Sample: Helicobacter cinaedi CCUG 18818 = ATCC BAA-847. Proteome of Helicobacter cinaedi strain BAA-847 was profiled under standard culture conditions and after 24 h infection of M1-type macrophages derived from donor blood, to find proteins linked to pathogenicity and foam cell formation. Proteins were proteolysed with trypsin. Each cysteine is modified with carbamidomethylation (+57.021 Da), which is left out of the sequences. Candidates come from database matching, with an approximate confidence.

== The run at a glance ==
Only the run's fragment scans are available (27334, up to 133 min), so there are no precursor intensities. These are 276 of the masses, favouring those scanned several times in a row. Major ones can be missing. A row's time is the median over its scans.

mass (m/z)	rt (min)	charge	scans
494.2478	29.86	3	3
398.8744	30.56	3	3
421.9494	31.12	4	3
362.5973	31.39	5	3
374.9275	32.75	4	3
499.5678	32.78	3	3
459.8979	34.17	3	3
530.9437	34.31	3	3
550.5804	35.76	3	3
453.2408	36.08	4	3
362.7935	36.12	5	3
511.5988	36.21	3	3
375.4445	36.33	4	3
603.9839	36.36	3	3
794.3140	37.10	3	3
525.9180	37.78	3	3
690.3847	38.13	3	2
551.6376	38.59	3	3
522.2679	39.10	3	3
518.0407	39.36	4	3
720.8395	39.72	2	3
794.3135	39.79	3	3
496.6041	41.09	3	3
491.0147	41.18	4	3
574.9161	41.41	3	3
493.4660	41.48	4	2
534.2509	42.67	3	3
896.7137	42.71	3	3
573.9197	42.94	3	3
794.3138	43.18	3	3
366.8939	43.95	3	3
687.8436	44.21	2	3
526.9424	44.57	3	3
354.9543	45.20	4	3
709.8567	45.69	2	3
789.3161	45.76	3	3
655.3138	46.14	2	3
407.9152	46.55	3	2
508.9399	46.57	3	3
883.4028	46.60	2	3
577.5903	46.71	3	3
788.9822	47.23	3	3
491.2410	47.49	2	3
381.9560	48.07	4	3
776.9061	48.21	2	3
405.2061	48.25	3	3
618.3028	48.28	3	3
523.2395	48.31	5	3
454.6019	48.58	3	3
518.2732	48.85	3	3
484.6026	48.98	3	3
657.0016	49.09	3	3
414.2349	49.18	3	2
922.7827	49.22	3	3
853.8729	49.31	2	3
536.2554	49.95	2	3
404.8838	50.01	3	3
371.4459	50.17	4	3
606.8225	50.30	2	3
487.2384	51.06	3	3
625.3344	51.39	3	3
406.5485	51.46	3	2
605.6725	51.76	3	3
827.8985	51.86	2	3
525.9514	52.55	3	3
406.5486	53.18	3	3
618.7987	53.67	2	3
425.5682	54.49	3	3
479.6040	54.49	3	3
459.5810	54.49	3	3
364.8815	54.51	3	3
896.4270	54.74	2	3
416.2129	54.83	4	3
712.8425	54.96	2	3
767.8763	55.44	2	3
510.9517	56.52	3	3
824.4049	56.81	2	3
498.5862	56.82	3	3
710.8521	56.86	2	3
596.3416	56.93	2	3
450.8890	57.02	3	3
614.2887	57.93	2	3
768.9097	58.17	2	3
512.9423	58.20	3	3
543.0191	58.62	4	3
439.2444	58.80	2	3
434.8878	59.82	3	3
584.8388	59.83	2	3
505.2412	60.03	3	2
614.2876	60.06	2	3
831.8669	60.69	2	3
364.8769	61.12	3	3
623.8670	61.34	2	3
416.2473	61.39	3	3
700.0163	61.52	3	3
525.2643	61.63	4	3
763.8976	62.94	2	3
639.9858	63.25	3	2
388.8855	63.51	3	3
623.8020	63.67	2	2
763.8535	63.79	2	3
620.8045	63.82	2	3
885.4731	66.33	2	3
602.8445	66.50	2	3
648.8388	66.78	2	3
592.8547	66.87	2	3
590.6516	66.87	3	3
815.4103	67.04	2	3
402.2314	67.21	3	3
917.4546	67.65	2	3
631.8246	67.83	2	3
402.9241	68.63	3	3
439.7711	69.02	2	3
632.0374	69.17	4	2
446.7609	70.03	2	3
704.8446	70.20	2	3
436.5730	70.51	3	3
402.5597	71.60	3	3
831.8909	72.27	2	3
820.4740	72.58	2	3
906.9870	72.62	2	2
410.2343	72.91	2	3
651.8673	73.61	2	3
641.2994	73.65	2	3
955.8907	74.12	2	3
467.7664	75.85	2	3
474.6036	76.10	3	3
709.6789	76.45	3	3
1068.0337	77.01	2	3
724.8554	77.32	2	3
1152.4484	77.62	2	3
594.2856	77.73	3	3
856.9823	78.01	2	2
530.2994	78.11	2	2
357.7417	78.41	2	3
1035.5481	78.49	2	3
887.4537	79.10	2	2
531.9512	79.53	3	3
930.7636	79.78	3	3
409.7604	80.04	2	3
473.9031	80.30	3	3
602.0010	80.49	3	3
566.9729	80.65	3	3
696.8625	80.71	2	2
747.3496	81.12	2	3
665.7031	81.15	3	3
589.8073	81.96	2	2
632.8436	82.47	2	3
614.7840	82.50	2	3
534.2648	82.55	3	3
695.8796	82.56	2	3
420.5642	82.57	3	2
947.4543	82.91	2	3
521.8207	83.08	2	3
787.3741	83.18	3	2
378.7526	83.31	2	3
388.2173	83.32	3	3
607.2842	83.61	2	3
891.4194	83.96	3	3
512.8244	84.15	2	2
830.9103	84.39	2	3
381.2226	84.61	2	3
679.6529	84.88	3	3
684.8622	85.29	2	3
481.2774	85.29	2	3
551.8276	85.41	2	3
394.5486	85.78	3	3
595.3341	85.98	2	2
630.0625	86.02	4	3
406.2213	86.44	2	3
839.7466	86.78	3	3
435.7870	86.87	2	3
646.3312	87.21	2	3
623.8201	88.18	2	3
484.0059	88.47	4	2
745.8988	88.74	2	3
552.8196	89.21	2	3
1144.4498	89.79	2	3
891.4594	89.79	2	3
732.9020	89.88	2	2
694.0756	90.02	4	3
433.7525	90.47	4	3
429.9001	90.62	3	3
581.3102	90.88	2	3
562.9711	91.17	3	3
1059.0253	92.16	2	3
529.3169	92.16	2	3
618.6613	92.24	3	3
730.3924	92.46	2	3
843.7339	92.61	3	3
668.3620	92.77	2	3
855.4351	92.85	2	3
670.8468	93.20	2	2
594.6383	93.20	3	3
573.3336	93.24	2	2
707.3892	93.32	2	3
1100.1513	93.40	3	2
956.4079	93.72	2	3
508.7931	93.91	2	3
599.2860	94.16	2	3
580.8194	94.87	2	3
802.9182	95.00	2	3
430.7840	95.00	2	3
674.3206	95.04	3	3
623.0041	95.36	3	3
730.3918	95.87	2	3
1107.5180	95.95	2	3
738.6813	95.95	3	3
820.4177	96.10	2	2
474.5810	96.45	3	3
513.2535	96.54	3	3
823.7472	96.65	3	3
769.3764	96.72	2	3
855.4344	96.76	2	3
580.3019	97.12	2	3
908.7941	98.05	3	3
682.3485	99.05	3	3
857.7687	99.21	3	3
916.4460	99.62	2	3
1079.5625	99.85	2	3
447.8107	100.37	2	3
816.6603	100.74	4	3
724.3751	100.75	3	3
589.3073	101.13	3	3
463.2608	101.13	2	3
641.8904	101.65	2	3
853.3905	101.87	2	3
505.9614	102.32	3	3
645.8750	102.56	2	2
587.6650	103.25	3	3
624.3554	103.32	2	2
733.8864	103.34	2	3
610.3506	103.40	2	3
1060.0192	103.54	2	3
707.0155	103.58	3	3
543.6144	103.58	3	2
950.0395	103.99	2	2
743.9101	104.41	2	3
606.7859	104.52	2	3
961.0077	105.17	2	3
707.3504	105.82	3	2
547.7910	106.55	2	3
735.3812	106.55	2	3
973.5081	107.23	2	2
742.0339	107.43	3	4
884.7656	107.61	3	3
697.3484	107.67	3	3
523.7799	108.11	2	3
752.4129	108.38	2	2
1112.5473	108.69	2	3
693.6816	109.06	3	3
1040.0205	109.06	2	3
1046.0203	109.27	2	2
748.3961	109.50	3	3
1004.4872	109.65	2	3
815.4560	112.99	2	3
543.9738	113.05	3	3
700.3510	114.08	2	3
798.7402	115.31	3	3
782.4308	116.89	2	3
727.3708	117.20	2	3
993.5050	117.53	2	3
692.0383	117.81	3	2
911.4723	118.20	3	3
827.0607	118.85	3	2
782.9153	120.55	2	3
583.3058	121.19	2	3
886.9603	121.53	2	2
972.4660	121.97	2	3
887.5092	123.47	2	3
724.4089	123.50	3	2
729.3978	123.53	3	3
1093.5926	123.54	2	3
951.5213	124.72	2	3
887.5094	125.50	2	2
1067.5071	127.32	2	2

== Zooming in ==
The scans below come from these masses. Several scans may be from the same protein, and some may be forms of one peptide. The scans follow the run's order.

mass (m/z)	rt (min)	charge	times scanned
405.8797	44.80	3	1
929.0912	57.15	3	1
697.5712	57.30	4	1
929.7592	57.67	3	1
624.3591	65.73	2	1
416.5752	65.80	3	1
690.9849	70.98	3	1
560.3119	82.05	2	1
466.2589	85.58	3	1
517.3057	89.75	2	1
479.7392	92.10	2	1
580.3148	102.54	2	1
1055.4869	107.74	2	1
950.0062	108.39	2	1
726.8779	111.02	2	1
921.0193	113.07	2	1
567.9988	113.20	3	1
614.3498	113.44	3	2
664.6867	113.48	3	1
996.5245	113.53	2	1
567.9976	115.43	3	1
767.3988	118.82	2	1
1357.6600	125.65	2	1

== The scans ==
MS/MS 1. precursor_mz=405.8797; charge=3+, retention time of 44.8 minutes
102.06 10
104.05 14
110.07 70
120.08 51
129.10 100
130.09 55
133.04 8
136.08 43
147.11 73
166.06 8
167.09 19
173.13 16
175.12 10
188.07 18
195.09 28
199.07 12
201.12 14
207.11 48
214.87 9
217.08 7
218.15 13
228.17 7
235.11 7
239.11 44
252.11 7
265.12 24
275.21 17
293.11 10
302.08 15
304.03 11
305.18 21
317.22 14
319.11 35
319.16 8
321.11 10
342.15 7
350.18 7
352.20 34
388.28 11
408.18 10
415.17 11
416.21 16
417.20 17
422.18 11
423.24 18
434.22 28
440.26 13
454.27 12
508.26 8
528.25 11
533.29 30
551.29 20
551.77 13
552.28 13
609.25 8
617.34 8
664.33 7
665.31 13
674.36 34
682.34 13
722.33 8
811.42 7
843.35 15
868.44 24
Peak annotations:
imm H	110.07
imm F	120.08
y1-H2O	129.10
y1-NH3	130.09
imm Y	136.08
y1	147.11
a2	173.13
b2	201.12
GHG internal	252.11
y3	317.22
GHGY internal	415.17
y4	454.27
y9^2	508.26
y10^2	551.77
y5	617.34
y6	674.36
y7	811.42
y8	868.44
Peptide call: ISFGHGYHGIK (99%)
Source protein: Penicillin-binding protein (pbpA, A0AAI8MPT4)
Likely co-fragmented peptide: THIAQMVESAK, charge 3, m/z 405.54; its peaks: y2 218.15, b2 239.11, y3 305.18, b3 352.20, y4 434.22, y5 533.29, b5 551.29, y6 664.33, b6 682.34

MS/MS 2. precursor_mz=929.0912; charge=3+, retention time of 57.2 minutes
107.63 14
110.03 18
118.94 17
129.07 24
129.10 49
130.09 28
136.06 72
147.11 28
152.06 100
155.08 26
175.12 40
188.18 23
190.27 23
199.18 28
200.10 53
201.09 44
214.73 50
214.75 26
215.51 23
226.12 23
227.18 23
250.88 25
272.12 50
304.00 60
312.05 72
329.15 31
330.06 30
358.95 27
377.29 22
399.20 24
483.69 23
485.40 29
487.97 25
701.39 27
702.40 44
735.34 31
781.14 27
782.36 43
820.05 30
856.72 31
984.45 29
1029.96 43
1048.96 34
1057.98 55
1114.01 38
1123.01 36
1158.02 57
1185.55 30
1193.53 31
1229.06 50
Peak annotations:
b2	129.07
y1-H2O	129.10
y1-NH3	130.09
y1	147.11
b3	200.10
AAE internal	272.12
b4	329.15
y12^2	735.34
y7	782.36
y18-H2O^2	1048.96
y18^2	1057.98
y19-NH3^2	1114.01
y20^2	1158.02
y21^2	1193.53
y22^2	1229.06
Peptide call: GAAEAAAEGTKETESEEWRPSNYSSK (90%)
Source protein: Penicillin-binding protein (pbpA, A0AAI8MPT4)

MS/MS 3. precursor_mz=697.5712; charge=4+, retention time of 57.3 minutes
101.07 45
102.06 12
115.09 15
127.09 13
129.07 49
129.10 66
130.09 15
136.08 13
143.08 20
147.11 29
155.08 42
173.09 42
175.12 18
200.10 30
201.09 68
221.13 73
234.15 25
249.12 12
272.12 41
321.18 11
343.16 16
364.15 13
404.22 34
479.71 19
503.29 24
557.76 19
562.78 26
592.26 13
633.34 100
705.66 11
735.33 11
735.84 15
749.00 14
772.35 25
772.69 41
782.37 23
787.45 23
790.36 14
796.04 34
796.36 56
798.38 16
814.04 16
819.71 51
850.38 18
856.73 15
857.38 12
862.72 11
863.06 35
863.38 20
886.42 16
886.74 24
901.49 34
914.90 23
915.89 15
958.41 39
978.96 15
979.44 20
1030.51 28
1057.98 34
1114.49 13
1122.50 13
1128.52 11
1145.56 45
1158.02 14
Peak annotations:
a2	101.07
imm E	102.06
b2	129.07
y1-H2O	129.10
y1-NH3	130.09
imm Y	136.08
y1	147.11
b3	200.10
y2	234.15
AAE internal	272.12
y3	321.18
y6^2	343.16
y9^2	562.78
y18^3	705.66
y12^2	735.33
y12^2+i	735.84
y20^3	772.35
y20^3+i	772.69
y7	782.37
y21^3	796.04
y22^3	819.71
y14^2	850.38
y23^3	862.72
y23^3+i	863.06
y24^3	886.42
y15^2	914.90
b18-NH3^2	915.89
y16^2	978.96
y18^2	1057.98
y19^2	1122.50
y20^2	1158.02
Peptide call: GAAEAAAEGTKETESEEWRPSNYSSK selected as M+2 (99%)
Source protein: Penicillin-binding protein (pbpA, A0AAI8MPT4)

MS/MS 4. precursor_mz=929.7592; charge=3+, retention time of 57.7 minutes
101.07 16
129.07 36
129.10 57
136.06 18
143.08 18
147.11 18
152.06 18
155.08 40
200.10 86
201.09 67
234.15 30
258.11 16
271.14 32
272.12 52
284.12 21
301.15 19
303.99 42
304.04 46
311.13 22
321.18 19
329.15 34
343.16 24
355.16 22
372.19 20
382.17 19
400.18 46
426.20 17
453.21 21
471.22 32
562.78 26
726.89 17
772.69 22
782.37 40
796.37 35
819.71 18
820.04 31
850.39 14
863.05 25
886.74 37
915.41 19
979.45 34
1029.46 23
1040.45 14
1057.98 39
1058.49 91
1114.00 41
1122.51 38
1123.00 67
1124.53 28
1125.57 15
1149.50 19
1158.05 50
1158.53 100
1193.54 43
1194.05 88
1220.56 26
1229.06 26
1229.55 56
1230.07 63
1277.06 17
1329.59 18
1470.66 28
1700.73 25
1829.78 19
Peak annotations:
a2	101.07
b2	129.07
y1-H2O	129.10
y1	147.11
b3	200.10
y2	234.15
AEG internal	258.11
AAE internal	272.12
a4	301.15
b4-H2O	311.13
y3	321.18
b4	329.15
y6^2	343.16
a5	372.19
b5-H2O	382.17
b5	400.18
b6-H2O	453.21
b6	471.22
y9^2	562.78
y7	782.37
y14^2	850.39
y18^2	1057.98
y18^2+i	1058.49
y19-NH3^2	1114.00
y19^2	1122.51
y19^2+i	1123.00
y9	1124.53
y20-NH3^2	1149.50
y21^2	1193.54
y21^2+i	1194.05
y22-NH3^2	1220.56
y22^2	1229.06
y22^2+i	1229.55
b18-H2O	1829.78
Peptide call: GAAEAAAEGTKETESEEWRPSNYSSK selected as M+2 (70%) or GAAEAAAEGTKETESEEWRPSN[Deamidated]YSSK selected as M+1 (25%)
The extra dalton could be deamidation or an isotope peak.
Source protein: Penicillin-binding protein (pbpA, A0AAI8MPT4)

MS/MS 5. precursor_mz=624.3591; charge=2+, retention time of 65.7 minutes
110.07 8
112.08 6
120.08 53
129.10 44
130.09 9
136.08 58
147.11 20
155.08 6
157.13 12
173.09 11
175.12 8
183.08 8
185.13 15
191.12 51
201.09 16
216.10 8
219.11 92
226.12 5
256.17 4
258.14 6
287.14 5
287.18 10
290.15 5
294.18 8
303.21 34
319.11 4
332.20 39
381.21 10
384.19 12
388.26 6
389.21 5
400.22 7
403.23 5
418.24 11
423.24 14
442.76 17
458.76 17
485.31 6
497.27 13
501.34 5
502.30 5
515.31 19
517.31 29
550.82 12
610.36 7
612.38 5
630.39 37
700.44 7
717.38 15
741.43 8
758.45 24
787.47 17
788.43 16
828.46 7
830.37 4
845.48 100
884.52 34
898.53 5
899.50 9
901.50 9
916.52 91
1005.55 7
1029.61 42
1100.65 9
Peak annotations:
imm F	120.08
y1-H2O	129.10
y1-NH3	130.09
y1	147.11
AL-CO internal	157.13
AL internal	185.13
a2	191.12
SQ internal	216.10
b2	219.11
ALA internal	256.17
ASQ internal	287.14
y2	303.21
b3	332.20
LASQ internal	400.22
b4	403.23
y3	418.24
y7^2	423.24
y8^2	458.76
y9^2	515.31
y4	517.31
y10^2	550.82
y5	630.39
y6	758.45
y7-NH3	828.46
y7	845.48
y8-NH3	899.50
y8	916.52
y9	1029.61
y10	1100.65
Peptide call: FALASQIVDRK (99%)
Source protein: Penicillin-binding protein (pbpA, A0AAI8MPT4)
Likely co-fragmented peptide: EAYPSAQILQK, charge 2, m/z 624.34; its peaks: b2 201.09, y3 388.26, y4 501.34, y7 787.47, y8 884.52

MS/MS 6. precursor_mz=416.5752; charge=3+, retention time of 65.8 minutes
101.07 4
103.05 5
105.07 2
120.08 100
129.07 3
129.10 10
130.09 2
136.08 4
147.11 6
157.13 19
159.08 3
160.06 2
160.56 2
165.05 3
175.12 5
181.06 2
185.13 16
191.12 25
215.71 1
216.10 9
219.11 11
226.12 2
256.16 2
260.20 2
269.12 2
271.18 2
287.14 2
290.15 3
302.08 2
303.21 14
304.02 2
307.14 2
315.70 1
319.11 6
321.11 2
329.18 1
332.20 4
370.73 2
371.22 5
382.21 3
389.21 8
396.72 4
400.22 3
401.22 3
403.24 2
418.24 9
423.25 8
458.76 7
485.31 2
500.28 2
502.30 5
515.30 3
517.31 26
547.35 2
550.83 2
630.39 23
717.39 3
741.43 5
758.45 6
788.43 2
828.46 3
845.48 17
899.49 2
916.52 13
The same neutral mass as scan 5, at another charge and at about the same time. Recurring here: scan 5's y5, y6, y7, y7^2, y8, y8^2, y9^2 and y10^2.
Peak annotations:
imm Q	101.07
imm F	120.08
y1-H2O	129.10
y1-NH3	130.09
y1	147.11
AL-CO internal	157.13
AS internal	159.08
AL internal	185.13
a2	191.12
SQ internal	216.10
b2	219.11
ALA internal	256.16
ASQ-H2O internal	269.12
ASQ internal	287.14
y2	303.21
y5^2	315.70
SQI internal	329.18
b3	332.20
y6-H2O^2	370.73
y6-NH3^2	371.22
LASQ internal	400.22
y3-NH3	401.22
b4	403.24
y3	418.24
y7^2	423.25
y8^2	458.76
y4-NH3	500.28
y9^2	515.30
y4	517.31
y10^2	550.83
y5	630.39
y6-NH3	741.43
y6	758.45
y7-NH3	828.46
y7	845.48
y8-NH3	899.49
y8	916.52
Peptide call: FALASQIVDRK (99%)
Source protein: Penicillin-binding protein (pbpA, A0AAI8MPT4)

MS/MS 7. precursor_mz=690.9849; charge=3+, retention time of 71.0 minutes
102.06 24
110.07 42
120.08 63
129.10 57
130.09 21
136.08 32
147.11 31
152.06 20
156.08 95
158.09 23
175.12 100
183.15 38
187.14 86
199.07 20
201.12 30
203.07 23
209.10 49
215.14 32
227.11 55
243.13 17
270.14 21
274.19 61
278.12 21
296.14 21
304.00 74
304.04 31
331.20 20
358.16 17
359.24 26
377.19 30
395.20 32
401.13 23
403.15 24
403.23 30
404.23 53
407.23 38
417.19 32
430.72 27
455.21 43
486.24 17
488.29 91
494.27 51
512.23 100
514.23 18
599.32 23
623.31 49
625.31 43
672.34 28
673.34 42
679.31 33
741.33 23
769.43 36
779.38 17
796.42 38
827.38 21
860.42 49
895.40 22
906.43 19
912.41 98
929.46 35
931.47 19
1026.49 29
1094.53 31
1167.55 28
Peak annotations: -
Peptide call: unidentified

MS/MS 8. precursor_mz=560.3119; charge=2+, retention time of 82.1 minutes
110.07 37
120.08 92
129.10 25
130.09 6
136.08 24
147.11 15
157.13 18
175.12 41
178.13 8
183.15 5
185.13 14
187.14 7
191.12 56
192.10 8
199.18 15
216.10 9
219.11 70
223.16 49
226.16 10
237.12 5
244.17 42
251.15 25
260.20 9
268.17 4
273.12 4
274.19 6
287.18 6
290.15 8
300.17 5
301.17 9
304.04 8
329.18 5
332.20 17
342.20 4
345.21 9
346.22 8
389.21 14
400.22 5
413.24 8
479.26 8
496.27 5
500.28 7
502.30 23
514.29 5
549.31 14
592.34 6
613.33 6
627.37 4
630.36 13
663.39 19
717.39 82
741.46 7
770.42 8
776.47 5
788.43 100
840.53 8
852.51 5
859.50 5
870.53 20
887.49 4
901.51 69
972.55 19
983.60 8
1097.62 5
Against scan 5, the neutral mass is about 128.09 Da lighter. The peaks in common include scan 5's b2 and b3. Shifted by that mass: that scan's y2 to 175.12 (y1 here), y3 to 290.15 (y2 here), y4 to 389.21 (y3 here), y5 to 502.30 (y4 here), y6 to 630.36 (y5 here).
Peak annotations:
imm F	120.08
AL-CO internal	157.13
y1	175.12
AL internal	185.13
a2	191.12
SQ internal	216.10
b2	219.11
y2-NH3	273.12
y2	290.15
SQI internal	329.18
b3	332.20
y3	389.21
LASQ internal	400.22
y4	502.30
y5-NH3	613.33
y5	630.36
y6	717.39
y7-H2O	770.42
y7	788.43
y8	901.51
y9	972.55
Peptide call: FALASQIVDR (99%)
Source protein: Penicillin-binding protein (pbpA, A0AAI8MPT4)
Likely co-fragmented peptide: HILDLALTPK, charge 2, m/z 560.84; its peaks: y1 147.11, y2 244.17, b2 251.15, y3 345.21, b4 479.26, b5 592.34, b6 663.39, b7 776.47, y8 870.53

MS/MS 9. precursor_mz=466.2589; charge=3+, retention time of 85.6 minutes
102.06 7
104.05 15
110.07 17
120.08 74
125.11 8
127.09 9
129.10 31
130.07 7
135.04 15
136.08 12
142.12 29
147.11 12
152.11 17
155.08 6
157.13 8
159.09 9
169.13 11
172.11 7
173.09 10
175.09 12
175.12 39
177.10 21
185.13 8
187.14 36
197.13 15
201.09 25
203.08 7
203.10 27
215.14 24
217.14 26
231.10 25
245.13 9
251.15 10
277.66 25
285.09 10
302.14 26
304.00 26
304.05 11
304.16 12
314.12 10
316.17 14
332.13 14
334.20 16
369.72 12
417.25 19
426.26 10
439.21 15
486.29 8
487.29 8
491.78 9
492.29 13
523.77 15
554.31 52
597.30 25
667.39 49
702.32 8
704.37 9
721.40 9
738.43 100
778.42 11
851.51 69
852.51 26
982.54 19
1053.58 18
Peak annotations:
imm E	102.06
imm M	104.05
imm H	110.07
LA-CO internal	157.13
EA-CO internal	173.09
AM-CO internal	175.09
y1	175.12
LA internal	185.13
a2	187.14
b2-H2O	197.13
EA internal	201.09
AM internal	203.08
TE-CO internal	203.10
b2	215.14
ML-CO internal	217.14
TE internal	231.10
ML internal	245.13
IH internal	251.15
y4^2	277.66
TEA internal	302.14
y2	304.16
EAM-H2O internal	314.12
AML internal	316.17
EAM internal	332.13
y5^2	334.20
y6^2	369.72
y3	417.25
y7^2	426.26
y8^2	491.78
y4	554.31
y5	667.39
y6-NH3	721.40
y6	738.43
y7	851.51
y8	982.54
y9	1053.58
Peptide call: LTEAMLAIHIER (99%)
Source protein: Penicillin-binding protein (pbpA, A0AAI8MPT4)

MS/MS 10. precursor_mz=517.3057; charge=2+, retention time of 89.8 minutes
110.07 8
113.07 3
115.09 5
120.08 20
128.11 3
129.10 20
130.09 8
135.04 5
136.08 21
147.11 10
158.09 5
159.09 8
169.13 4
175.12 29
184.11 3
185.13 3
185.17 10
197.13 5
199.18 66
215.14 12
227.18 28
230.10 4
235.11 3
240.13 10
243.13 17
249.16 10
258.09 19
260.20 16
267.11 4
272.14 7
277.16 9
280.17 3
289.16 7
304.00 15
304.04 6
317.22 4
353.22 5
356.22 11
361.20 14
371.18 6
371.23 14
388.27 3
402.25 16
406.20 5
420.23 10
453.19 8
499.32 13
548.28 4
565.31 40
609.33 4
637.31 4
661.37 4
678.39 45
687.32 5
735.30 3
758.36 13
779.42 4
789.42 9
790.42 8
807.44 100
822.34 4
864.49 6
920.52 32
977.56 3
Peak annotations:
imm Y	136.08
y1-NH3	158.09
y1	175.12
a2	199.18
LE-CO internal	215.14
b2	227.18
LE internal	243.13
LY-CO internal	249.16
y2-NH3	272.14
LY internal	277.16
y2	289.16
b3	356.22
y3	402.25
ELY internal	406.20
y4-NH3	548.28
y4	565.31
y5-NH3	661.37
y5	678.39
y6-H2O	789.42
y6-NH3	790.42
y6	807.44
y7	920.52
Peptide call: ILELYLNR (99%)
Source protein: Penicillin-binding protein (pbpA, A0AAI8MPT4)

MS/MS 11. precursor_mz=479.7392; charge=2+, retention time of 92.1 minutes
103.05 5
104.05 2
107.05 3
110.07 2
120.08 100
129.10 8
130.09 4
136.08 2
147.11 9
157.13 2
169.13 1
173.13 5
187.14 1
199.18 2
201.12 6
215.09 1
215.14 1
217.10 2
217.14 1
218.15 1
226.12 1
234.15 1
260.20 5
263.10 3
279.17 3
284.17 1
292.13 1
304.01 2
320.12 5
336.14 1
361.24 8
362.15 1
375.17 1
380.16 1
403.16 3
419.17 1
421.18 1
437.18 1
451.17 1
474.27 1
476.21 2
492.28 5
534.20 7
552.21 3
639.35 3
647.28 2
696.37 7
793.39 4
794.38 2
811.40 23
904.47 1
Peak annotations:
imm M	104.05
imm F	120.08
y1-H2O	129.10
y1-NH3	130.09
y1	147.11
TL-CO internal	187.14
TL internal	215.14
y2	260.20
b2	263.10
a3	292.13
b3	320.12
GFM internal	336.14
y3	361.24
FMT-H2O internal	362.15
FMT internal	380.16
GFMT internal	437.18
N[Deamidated]GFM internal	451.17
y4-H2O	474.27
y4	492.28
y5	639.35
y6	696.37
y7-H2O	793.39
y7-NH3	794.38
y7	811.40
Peptide call: FN[Deamidated]GFMTLK (99%)
Source protein: Penicillin-binding protein (pbpA, A0AAI8MPT4)

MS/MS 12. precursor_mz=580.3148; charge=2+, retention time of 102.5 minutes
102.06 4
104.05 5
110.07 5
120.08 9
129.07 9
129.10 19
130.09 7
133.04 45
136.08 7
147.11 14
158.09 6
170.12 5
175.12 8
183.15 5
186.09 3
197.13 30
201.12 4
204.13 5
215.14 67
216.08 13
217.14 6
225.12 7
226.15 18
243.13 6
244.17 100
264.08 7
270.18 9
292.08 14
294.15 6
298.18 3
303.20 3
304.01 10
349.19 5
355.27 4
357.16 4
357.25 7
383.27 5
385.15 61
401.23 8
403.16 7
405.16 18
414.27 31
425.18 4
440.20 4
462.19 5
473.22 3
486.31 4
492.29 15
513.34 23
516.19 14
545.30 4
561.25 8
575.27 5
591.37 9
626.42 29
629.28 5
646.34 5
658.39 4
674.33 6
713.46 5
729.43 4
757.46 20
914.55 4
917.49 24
Peak annotations:
a1	102.06
imm M	104.05
y1-H2O	129.10
y1-NH3	130.09
imm C(cam)	133.04
y1	147.11
a2	215.14
b2-H2O	225.12
y2-H2O	226.15
b2	243.13
y2	244.17
CM-CO internal	264.08
LVG internal	270.18
CM internal	292.08
y3	357.25
LVGL internal	383.27
b3-H2O	385.15
b3	403.16
ICM internal	405.16
y4	414.27
y5	513.34
b4-H2O	516.19
y6	626.42
b5-H2O	629.28
y7	757.46
y8	917.49
Peptide call: EICMLVGLPK (99%)
Source protein: Penicillin-binding protein (pbpA, A0AAI8MPT4)

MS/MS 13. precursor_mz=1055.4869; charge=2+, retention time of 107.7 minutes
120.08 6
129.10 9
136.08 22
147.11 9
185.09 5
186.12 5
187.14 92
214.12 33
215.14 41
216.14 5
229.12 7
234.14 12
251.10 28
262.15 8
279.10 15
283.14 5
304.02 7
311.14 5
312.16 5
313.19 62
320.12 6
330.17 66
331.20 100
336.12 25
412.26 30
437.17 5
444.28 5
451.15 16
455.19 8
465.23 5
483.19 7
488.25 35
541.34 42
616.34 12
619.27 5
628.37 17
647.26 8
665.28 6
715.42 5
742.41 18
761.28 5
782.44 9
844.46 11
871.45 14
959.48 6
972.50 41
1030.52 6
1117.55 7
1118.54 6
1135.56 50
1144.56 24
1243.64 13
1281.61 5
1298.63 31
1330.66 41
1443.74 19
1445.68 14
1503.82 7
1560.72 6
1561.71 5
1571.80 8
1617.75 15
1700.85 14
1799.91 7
Peak annotations:
imm F	120.08
y1-H2O	129.10
imm Y	136.08
y1	147.11
SP internal	185.09
a2	187.14
b2	215.14
LD internal	229.12
y2	234.14
DY-CO internal	251.10
DY internal	279.10
FY-CO internal	283.14
FY internal	311.14
b3-H2O	312.16
y3-H2O	313.19
GDF internal	320.12
b3	330.17
y3	331.20
DYG internal	336.12
y4	444.28
DYGD internal	451.15
YGDF internal	483.19
y5	541.34
y6	628.37
b6-H2O	647.26
b6	665.28
y7	742.41
y8	871.45
y9	972.50
y10-H2O	1117.55
y10-NH3	1118.54
y10	1135.56
y11-NH3	1281.61
y11	1298.63
y12	1445.68
y13	1560.72
y14	1617.75
Peptide call: TLDYGDFYYTENSPLPSK (99%)
Source protein: Penicillin-binding protein (pbpA, A0AAI8MPT4)

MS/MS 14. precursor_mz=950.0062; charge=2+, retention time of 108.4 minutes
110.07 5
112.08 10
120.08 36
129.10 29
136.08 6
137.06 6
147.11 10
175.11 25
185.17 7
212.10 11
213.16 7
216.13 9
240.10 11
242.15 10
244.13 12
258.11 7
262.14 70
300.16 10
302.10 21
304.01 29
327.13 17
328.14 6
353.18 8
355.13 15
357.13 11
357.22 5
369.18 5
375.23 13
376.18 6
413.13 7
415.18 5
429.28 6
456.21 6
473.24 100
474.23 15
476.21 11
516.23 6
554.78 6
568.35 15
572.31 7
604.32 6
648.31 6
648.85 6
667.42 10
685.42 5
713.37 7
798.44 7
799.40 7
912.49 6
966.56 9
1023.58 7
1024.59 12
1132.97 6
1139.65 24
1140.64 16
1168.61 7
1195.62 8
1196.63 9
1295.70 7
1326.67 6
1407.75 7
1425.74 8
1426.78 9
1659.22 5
Peak annotations:
imm F	120.08
y1-H2O	129.10
imm Y	136.08
y1	147.11
b2	242.15
y2-H2O	244.13
y2	262.14
b4-NH3	369.18
b5-NH3	456.21
b5	473.24
b6	572.31
y12	1426.78
Peptide call: QIGSSVKPFIYQAAFDK (60%)
Source protein: Penicillin-binding protein (pbpA, A0AAI8MPT4), if the peptide is right

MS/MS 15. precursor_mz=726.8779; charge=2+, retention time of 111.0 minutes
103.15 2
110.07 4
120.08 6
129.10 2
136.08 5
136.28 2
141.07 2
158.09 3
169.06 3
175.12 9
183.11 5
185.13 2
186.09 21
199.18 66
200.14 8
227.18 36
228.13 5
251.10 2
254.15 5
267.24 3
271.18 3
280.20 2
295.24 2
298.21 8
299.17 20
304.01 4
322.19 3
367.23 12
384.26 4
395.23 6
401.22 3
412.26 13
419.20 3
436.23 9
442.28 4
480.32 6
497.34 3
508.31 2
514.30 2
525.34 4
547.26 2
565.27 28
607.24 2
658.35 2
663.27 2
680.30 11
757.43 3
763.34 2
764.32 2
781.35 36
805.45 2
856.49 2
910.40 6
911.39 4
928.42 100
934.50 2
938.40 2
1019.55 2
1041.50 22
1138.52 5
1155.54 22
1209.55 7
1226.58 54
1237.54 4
Peak annotations:
imm F	120.08
y1-NH3	158.09
y1	175.12
IA internal	185.13
AN internal	186.09
a2	199.18
NI-CO internal	200.14
b2	227.18
NI internal	228.13
b3-H2O	280.20
b3	298.21
IAN internal	299.17
y2	322.19
a4	384.26
b4-NH3	395.23
b4	412.26
y3-NH3	419.20
y3	436.23
a5	497.34
b5-NH3	508.31
b5	525.34
y4-H2O	547.26
y4	565.27
y5-NH3	663.27
y5	680.30
y6-H2O	763.34
y6-NH3	764.32
y6	781.35
y7-H2O	910.40
y7-NH3	911.39
y7	928.42
y8	1041.50
y9-NH3	1138.52
y9	1155.54
y10-NH3	1209.55
y10	1226.58
Peptide call: LIANIFTDENFR (99%)
Source protein: Penicillin-binding protein (pbpA, A0AAI8MPT4)

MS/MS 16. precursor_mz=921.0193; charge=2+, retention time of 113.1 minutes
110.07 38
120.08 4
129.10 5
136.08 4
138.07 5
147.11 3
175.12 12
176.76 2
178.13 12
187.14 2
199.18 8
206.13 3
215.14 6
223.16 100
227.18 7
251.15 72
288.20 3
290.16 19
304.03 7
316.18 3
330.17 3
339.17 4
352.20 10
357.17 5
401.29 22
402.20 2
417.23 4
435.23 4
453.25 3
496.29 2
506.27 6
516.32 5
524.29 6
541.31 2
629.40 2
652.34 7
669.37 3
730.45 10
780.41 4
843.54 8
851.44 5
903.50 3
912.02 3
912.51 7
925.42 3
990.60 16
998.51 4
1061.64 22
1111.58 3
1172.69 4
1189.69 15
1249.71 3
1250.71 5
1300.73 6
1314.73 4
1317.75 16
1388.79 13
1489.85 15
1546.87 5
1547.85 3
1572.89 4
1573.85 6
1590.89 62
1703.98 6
Peak annotations:
imm H	110.07
imm F	120.08
y1	175.12
IT-CO internal	187.14
IL-CO internal	199.18
IT internal	215.14
a2	223.16
IL internal	227.18
b2	251.15
y2	288.20
TID internal	330.17
b3	352.20
y3	401.29
TTAQ internal	402.20
b4-H2O	435.23
b4	453.25
a5	496.29
b5-H2O	506.27
y4	516.32
b5	524.29
y5	629.40
b6	652.34
y6	730.45
b7	780.41
y7	843.54
b8	851.44
prec-H2O^2	912.02
prec-NH3^2	912.51
y8	990.60
b9	998.51
y9	1061.64
b10	1111.58
y10	1189.69
y11-NH3	1300.73
y11	1317.75
y12	1388.79
y13	1489.85
y14-H2O	1572.89
y14-NH3	1573.85
y14	1590.89
y15	1703.98
Peptide call: HITTAQQAFLTIDILR (99%)
Source protein: Penicillin-binding protein (pbpA, A0AAI8MPT4)

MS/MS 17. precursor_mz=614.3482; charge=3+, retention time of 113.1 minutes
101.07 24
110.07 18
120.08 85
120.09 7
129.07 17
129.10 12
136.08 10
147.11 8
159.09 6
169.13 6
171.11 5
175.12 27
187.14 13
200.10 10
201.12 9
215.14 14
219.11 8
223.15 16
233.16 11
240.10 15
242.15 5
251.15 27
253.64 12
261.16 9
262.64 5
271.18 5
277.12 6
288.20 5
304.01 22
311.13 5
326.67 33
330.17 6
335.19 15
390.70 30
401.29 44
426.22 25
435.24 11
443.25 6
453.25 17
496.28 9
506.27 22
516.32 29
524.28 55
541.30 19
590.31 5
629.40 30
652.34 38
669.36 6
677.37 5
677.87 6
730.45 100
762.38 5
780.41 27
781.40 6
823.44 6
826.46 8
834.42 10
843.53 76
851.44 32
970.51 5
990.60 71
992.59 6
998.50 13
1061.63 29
The same neutral mass as scan 16, at another charge and at about the same time. Shared peaks include that scan's y2, y3, y4, y5, y6, y7, y8 and y9.
Peak annotations:
imm Q	101.07
imm H	110.07
imm F	120.08
y1	175.12
IT-CO internal	187.14
AQ internal	200.10
IT internal	215.14
AF internal	219.11
a2	223.15
FL-CO internal	233.16
b2	251.15
b5-H2O^2	253.64
FL internal	261.16
b5^2	262.64
y2-NH3	271.18
y2	288.20
b6^2	326.67
TID internal	330.17
b7^2	390.70
y3	401.29
b8^2	426.22
b4-H2O	435.24
LTID internal	443.25
b4	453.25
a5	496.28
b5-H2O	506.27
y4	516.32
b5	524.28
y5	629.40
b6	652.34
y6	730.45
b7-H2O	762.38
b7	780.41
a8	823.44
y7	843.53
b8	851.44
a9	970.51
y8	990.60
b9	998.50
y9	1061.63
Peptide call: HITTAQQAFLTIDILR (99%)
Source protein: Penicillin-binding protein (pbpA, A0AAI8MPT4)

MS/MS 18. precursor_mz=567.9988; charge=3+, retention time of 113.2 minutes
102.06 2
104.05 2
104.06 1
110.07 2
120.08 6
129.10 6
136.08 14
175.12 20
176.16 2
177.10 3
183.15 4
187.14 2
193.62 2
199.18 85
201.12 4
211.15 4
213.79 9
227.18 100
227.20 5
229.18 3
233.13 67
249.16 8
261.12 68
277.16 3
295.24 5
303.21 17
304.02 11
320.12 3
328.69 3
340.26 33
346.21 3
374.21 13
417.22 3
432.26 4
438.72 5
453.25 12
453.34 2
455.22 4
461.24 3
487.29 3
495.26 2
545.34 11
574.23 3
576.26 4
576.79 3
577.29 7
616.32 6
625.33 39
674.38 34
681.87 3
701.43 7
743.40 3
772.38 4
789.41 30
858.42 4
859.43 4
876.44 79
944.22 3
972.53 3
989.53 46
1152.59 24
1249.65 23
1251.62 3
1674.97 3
Peak annotations:
imm M	104.05
y1	175.12
a2	199.18
b2	227.18
b3	340.26
b4	487.29
y9^2	495.26
y12^2	681.87
y9	989.53
Peptide call: LIIM[Oxidation]ILGMVGINKDR (85%)
Source protein: CRISPR-associated DxTHG motif protein (HCBAA847_1996, A0AAI8MPS5)

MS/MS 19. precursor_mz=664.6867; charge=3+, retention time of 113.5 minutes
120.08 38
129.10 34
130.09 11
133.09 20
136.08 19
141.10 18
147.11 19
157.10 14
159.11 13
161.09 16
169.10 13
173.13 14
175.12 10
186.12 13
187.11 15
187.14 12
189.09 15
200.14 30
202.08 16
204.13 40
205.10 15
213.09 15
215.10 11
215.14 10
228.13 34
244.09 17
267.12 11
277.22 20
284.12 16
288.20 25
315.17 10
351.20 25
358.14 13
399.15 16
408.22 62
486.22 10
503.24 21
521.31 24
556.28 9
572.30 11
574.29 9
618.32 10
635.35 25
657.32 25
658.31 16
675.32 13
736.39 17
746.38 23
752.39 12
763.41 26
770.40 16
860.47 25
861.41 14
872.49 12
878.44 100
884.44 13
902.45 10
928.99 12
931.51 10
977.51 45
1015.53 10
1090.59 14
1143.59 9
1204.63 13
Peak annotations:
imm F	120.08
y1-H2O	129.10
y1-NH3	130.09
y1	147.11
a2	161.09
y2-H2O	186.12
y2-NH3	187.11
TI-CO internal	187.14
b2	189.09
NL-CO internal	200.14
SN internal	202.08
y2	204.13
VD internal	215.10
TI internal	215.14
NL internal	228.13
DQ internal	244.09
SNL internal	315.17
y3	351.20
DQN internal	358.14
y4	408.22
b5-NH3	486.22
b5	503.24
y5	521.31
b6-H2O	556.28
b6	574.29
y6-NH3	618.32
y6	635.35
b7-H2O	657.32
b7-NH3	658.31
y14-H2O^2	736.39
y7-NH3	746.38
y7	763.41
b8-H2O	770.40
y8-NH3	861.41
y8	878.44
b9-H2O	884.44
b9	902.45
y9	977.51
b10	1015.53
y10	1090.59
y11	1204.63
Peptide call: TSSNLATINLVDQNLGFGK (99%)
Source protein: Penicillin-binding protein (pbpA, A0AAI8MPT4)

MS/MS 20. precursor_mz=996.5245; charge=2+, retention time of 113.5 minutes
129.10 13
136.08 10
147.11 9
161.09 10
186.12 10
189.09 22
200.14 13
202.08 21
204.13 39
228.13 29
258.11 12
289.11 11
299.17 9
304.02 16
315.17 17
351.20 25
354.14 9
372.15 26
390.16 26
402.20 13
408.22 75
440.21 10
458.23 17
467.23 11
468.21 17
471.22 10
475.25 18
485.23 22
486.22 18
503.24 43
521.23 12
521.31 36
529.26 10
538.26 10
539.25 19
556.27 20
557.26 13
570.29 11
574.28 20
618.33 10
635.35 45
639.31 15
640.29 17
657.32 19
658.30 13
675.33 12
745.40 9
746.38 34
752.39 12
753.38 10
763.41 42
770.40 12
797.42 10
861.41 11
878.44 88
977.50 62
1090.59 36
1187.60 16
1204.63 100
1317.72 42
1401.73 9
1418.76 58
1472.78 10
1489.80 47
The same neutral mass as scan 19, at another charge and at about the same time. Shared peaks include that scan's y4, y5, y6, y7, y8, y9, y10 and y11.
Peak annotations:
y1-H2O	129.10
y1	147.11
a2	161.09
y2-H2O	186.12
b2	189.09
NL-CO internal	200.14
SN internal	202.08
y2	204.13
NL internal	228.13
b3-H2O	258.11
SSN internal	289.11
NLA internal	299.17
SNL internal	315.17
y3	351.20
b4-H2O	372.15
b4	390.16
SSNL internal	402.20
y4	408.22
DQNL internal	471.22
a5	475.25
b5-H2O	485.23
b5-NH3	486.22
b5	503.24
y5	521.31
b6-H2O	556.27
b6-NH3	557.26
b6	574.28
y6-NH3	618.33
y6	635.35
b7-H2O	657.32
b7-NH3	658.30
b7	675.33
y14^2	745.40
y7-NH3	746.38
y7	763.41
b8-H2O	770.40
y8-NH3	861.41
y8	878.44
y9	977.50
y10	1090.59
y11-NH3	1187.60
y11	1204.63
y12	1317.72
y13-NH3	1401.73
y13	1418.76
y14-NH3	1472.78
y14	1489.80
Peptide call: TSSNLATINLVDQNLGFGK (99%)
Source protein: Penicillin-binding protein (pbpA, A0AAI8MPT4)

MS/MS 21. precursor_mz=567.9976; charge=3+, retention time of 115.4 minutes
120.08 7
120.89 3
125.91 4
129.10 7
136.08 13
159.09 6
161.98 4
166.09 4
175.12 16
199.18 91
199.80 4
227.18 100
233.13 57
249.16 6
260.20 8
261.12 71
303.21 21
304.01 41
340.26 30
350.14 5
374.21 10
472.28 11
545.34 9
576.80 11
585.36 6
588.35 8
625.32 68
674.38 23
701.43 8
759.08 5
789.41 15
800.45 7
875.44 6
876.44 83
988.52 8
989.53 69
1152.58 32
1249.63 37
The same precursor as scan 18, but 2 min later. Shared peaks include that scan's b2, b3, y1 and y9.
Peak annotations:
y1	175.12
a2	199.18
b2	227.18
b3	340.26
y9	989.53
Peptide call: LIIM[Oxidation]ILGMVGINKDR (85%)
Source protein: CRISPR-associated DxTHG motif protein (HCBAA847_1996, A0AAI8MPS5)

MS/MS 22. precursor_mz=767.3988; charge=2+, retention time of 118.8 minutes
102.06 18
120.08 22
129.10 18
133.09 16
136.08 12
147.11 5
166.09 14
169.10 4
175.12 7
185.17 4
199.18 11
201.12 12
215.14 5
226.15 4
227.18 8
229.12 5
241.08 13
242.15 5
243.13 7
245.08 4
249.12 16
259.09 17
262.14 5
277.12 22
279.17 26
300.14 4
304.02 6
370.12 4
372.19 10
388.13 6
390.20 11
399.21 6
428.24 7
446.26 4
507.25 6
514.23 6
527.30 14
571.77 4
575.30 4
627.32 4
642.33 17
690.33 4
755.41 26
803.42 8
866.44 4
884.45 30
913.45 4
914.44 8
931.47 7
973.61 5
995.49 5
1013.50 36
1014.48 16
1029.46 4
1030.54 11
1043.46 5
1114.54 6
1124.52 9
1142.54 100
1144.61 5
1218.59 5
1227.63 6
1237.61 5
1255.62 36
Peak annotations:
imm E	102.06
imm F	120.08
y1	166.09
LL-CO internal	199.18
DI-CO internal	201.12
IE-CO internal	215.14
b2	226.15
LL internal	227.18
DI internal	229.12
EE-H2O internal	241.08
IE internal	243.13
EE internal	259.09
y2	279.17
PMA internal	300.14
EEE-H2O internal	370.12
EEE internal	388.13
PMAV internal	399.21
b4	428.24
b9^2	507.25
PMAVD internal	514.23
b5	527.30
b10^2	571.77
PMAVDI internal	627.32
b6	642.33
b7	755.41
b8-H2O	866.44
b8	884.45
b9-H2O	995.49
b9	1013.50
a10	1114.54
b10-H2O	1124.52
b10	1142.54
a11	1227.63
b11-H2O	1237.61
b11	1255.62
Peptide call: KPMAVDIEEELLF (99%)
Source protein: Penicillin-binding protein (pbpA, A0AAI8MPT4)
Likely co-fragmented peptide: EFILVQLDEAIDK, charge 2, m/z 766.91; its peaks: y1 147.11, y2 262.14, b2 277.12, b3 390.20, y4 446.26, y5 575.30, y6 690.33, y7 803.42, y8 931.47, y9 1030.54

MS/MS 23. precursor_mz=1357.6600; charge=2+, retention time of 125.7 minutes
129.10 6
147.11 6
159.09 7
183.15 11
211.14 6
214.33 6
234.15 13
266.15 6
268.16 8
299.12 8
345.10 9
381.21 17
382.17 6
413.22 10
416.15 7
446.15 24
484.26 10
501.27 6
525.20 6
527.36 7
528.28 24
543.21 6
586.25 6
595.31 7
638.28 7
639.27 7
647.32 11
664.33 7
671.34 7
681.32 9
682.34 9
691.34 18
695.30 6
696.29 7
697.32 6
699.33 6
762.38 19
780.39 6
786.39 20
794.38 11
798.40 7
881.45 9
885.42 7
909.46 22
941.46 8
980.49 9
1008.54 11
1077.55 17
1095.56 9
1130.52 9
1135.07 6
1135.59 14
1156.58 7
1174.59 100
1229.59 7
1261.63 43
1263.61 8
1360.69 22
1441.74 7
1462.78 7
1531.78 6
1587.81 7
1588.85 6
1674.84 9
Peak annotations:
y1-H2O	129.10
y1	147.11
PI-CO internal	183.15
PI internal	211.14
y2	234.15
PPA internal	266.15
PIG internal	268.16
b3	345.10
y3	381.21
FAY internal	382.17
PPAF internal	413.22
b4	446.15
PPAFA internal	484.26
b5-H2O	525.20
y4	528.28
b5	543.21
PIGPTE internal	595.31
b6-H2O	638.28
b6-NH3	639.27
PPAFAY internal	647.32
y5	691.34
b7-H2O	695.30
b7-NH3	696.29
y6	762.38
y7	909.46
y8	980.49
y9	1077.55
y22^2	1135.07
y10-H2O	1156.58
y10	1174.59
y11	1261.63
y12	1360.69
y15	1587.81
y16	1674.84
Peptide call: DDNTPIGPTESGGIVSPPAFAYFFSK (99%)
Source protein: Penicillin-binding protein (pbpA, A0AAI8MPT4)

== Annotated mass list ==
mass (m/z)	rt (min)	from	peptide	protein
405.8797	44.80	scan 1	ISFGHGYHGIK	pbpA
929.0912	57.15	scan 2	GAAEAAAEGTKETESEEWRPSNYSSK	pbpA
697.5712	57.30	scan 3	GAAEAAAEGTKETESEEWRPSNYSSK selected as M+2	pbpA
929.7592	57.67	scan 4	GAAEAAAEGTKETESEEWRPSNYSSK selected as M+2 (uncertain)	pbpA
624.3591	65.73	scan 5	FALASQIVDRK	pbpA
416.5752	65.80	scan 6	FALASQIVDRK	pbpA
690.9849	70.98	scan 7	no label	-
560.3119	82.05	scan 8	FALASQIVDR	pbpA
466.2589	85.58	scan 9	LTEAMLAIHIER	pbpA
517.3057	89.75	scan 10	ILELYLNR	pbpA
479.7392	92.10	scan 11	FN[Deamidated]GFMTLK	pbpA
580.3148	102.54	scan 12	EICMLVGLPK	pbpA
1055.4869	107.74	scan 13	TLDYGDFYYTENSPLPSK	pbpA
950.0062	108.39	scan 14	QIGSSVKPFIYQAAFDK (uncertain)	pbpA, if the peptide is right
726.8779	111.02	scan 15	LIANIFTDENFR	pbpA
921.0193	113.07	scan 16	HITTAQQAFLTIDILR	pbpA
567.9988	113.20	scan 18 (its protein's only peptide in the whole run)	LIIM[Oxidation]ILGMVGINKDR	CRISPR-associated DxTHG motif protein (A0AAI8MPS5) (rests on one peptide)
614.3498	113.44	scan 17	HITTAQQAFLTIDILR	pbpA
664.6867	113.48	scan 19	TSSNLATINLVDQNLGFGK	pbpA
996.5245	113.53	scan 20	TSSNLATINLVDQNLGFGK	pbpA
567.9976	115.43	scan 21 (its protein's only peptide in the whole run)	LIIM[Oxidation]ILGMVGINKDR	CRISPR-associated DxTHG motif protein (A0AAI8MPS5) (rests on one peptide)
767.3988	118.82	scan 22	KPMAVDIEEELLF	pbpA
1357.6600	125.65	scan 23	DDNTPIGPTESGGIVSPPAFAYFFSK	pbpA

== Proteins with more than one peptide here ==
- Scans 1, 2, 3, 4, 5, 6, 8, 9, 10, 11, 12, 13, 15, 16, 17, 19, 20, 22 and 23: 14 peptides of Penicillin-binding protein (pbpA, A0AAI8MPT4). These scans cover residues 43-53, 56-67, 142-153, 160-178, 196-205, 403-436, 441-459, 529-544, 593-618 and 640-670 of its 670 residues. Scan 14 may belong here too.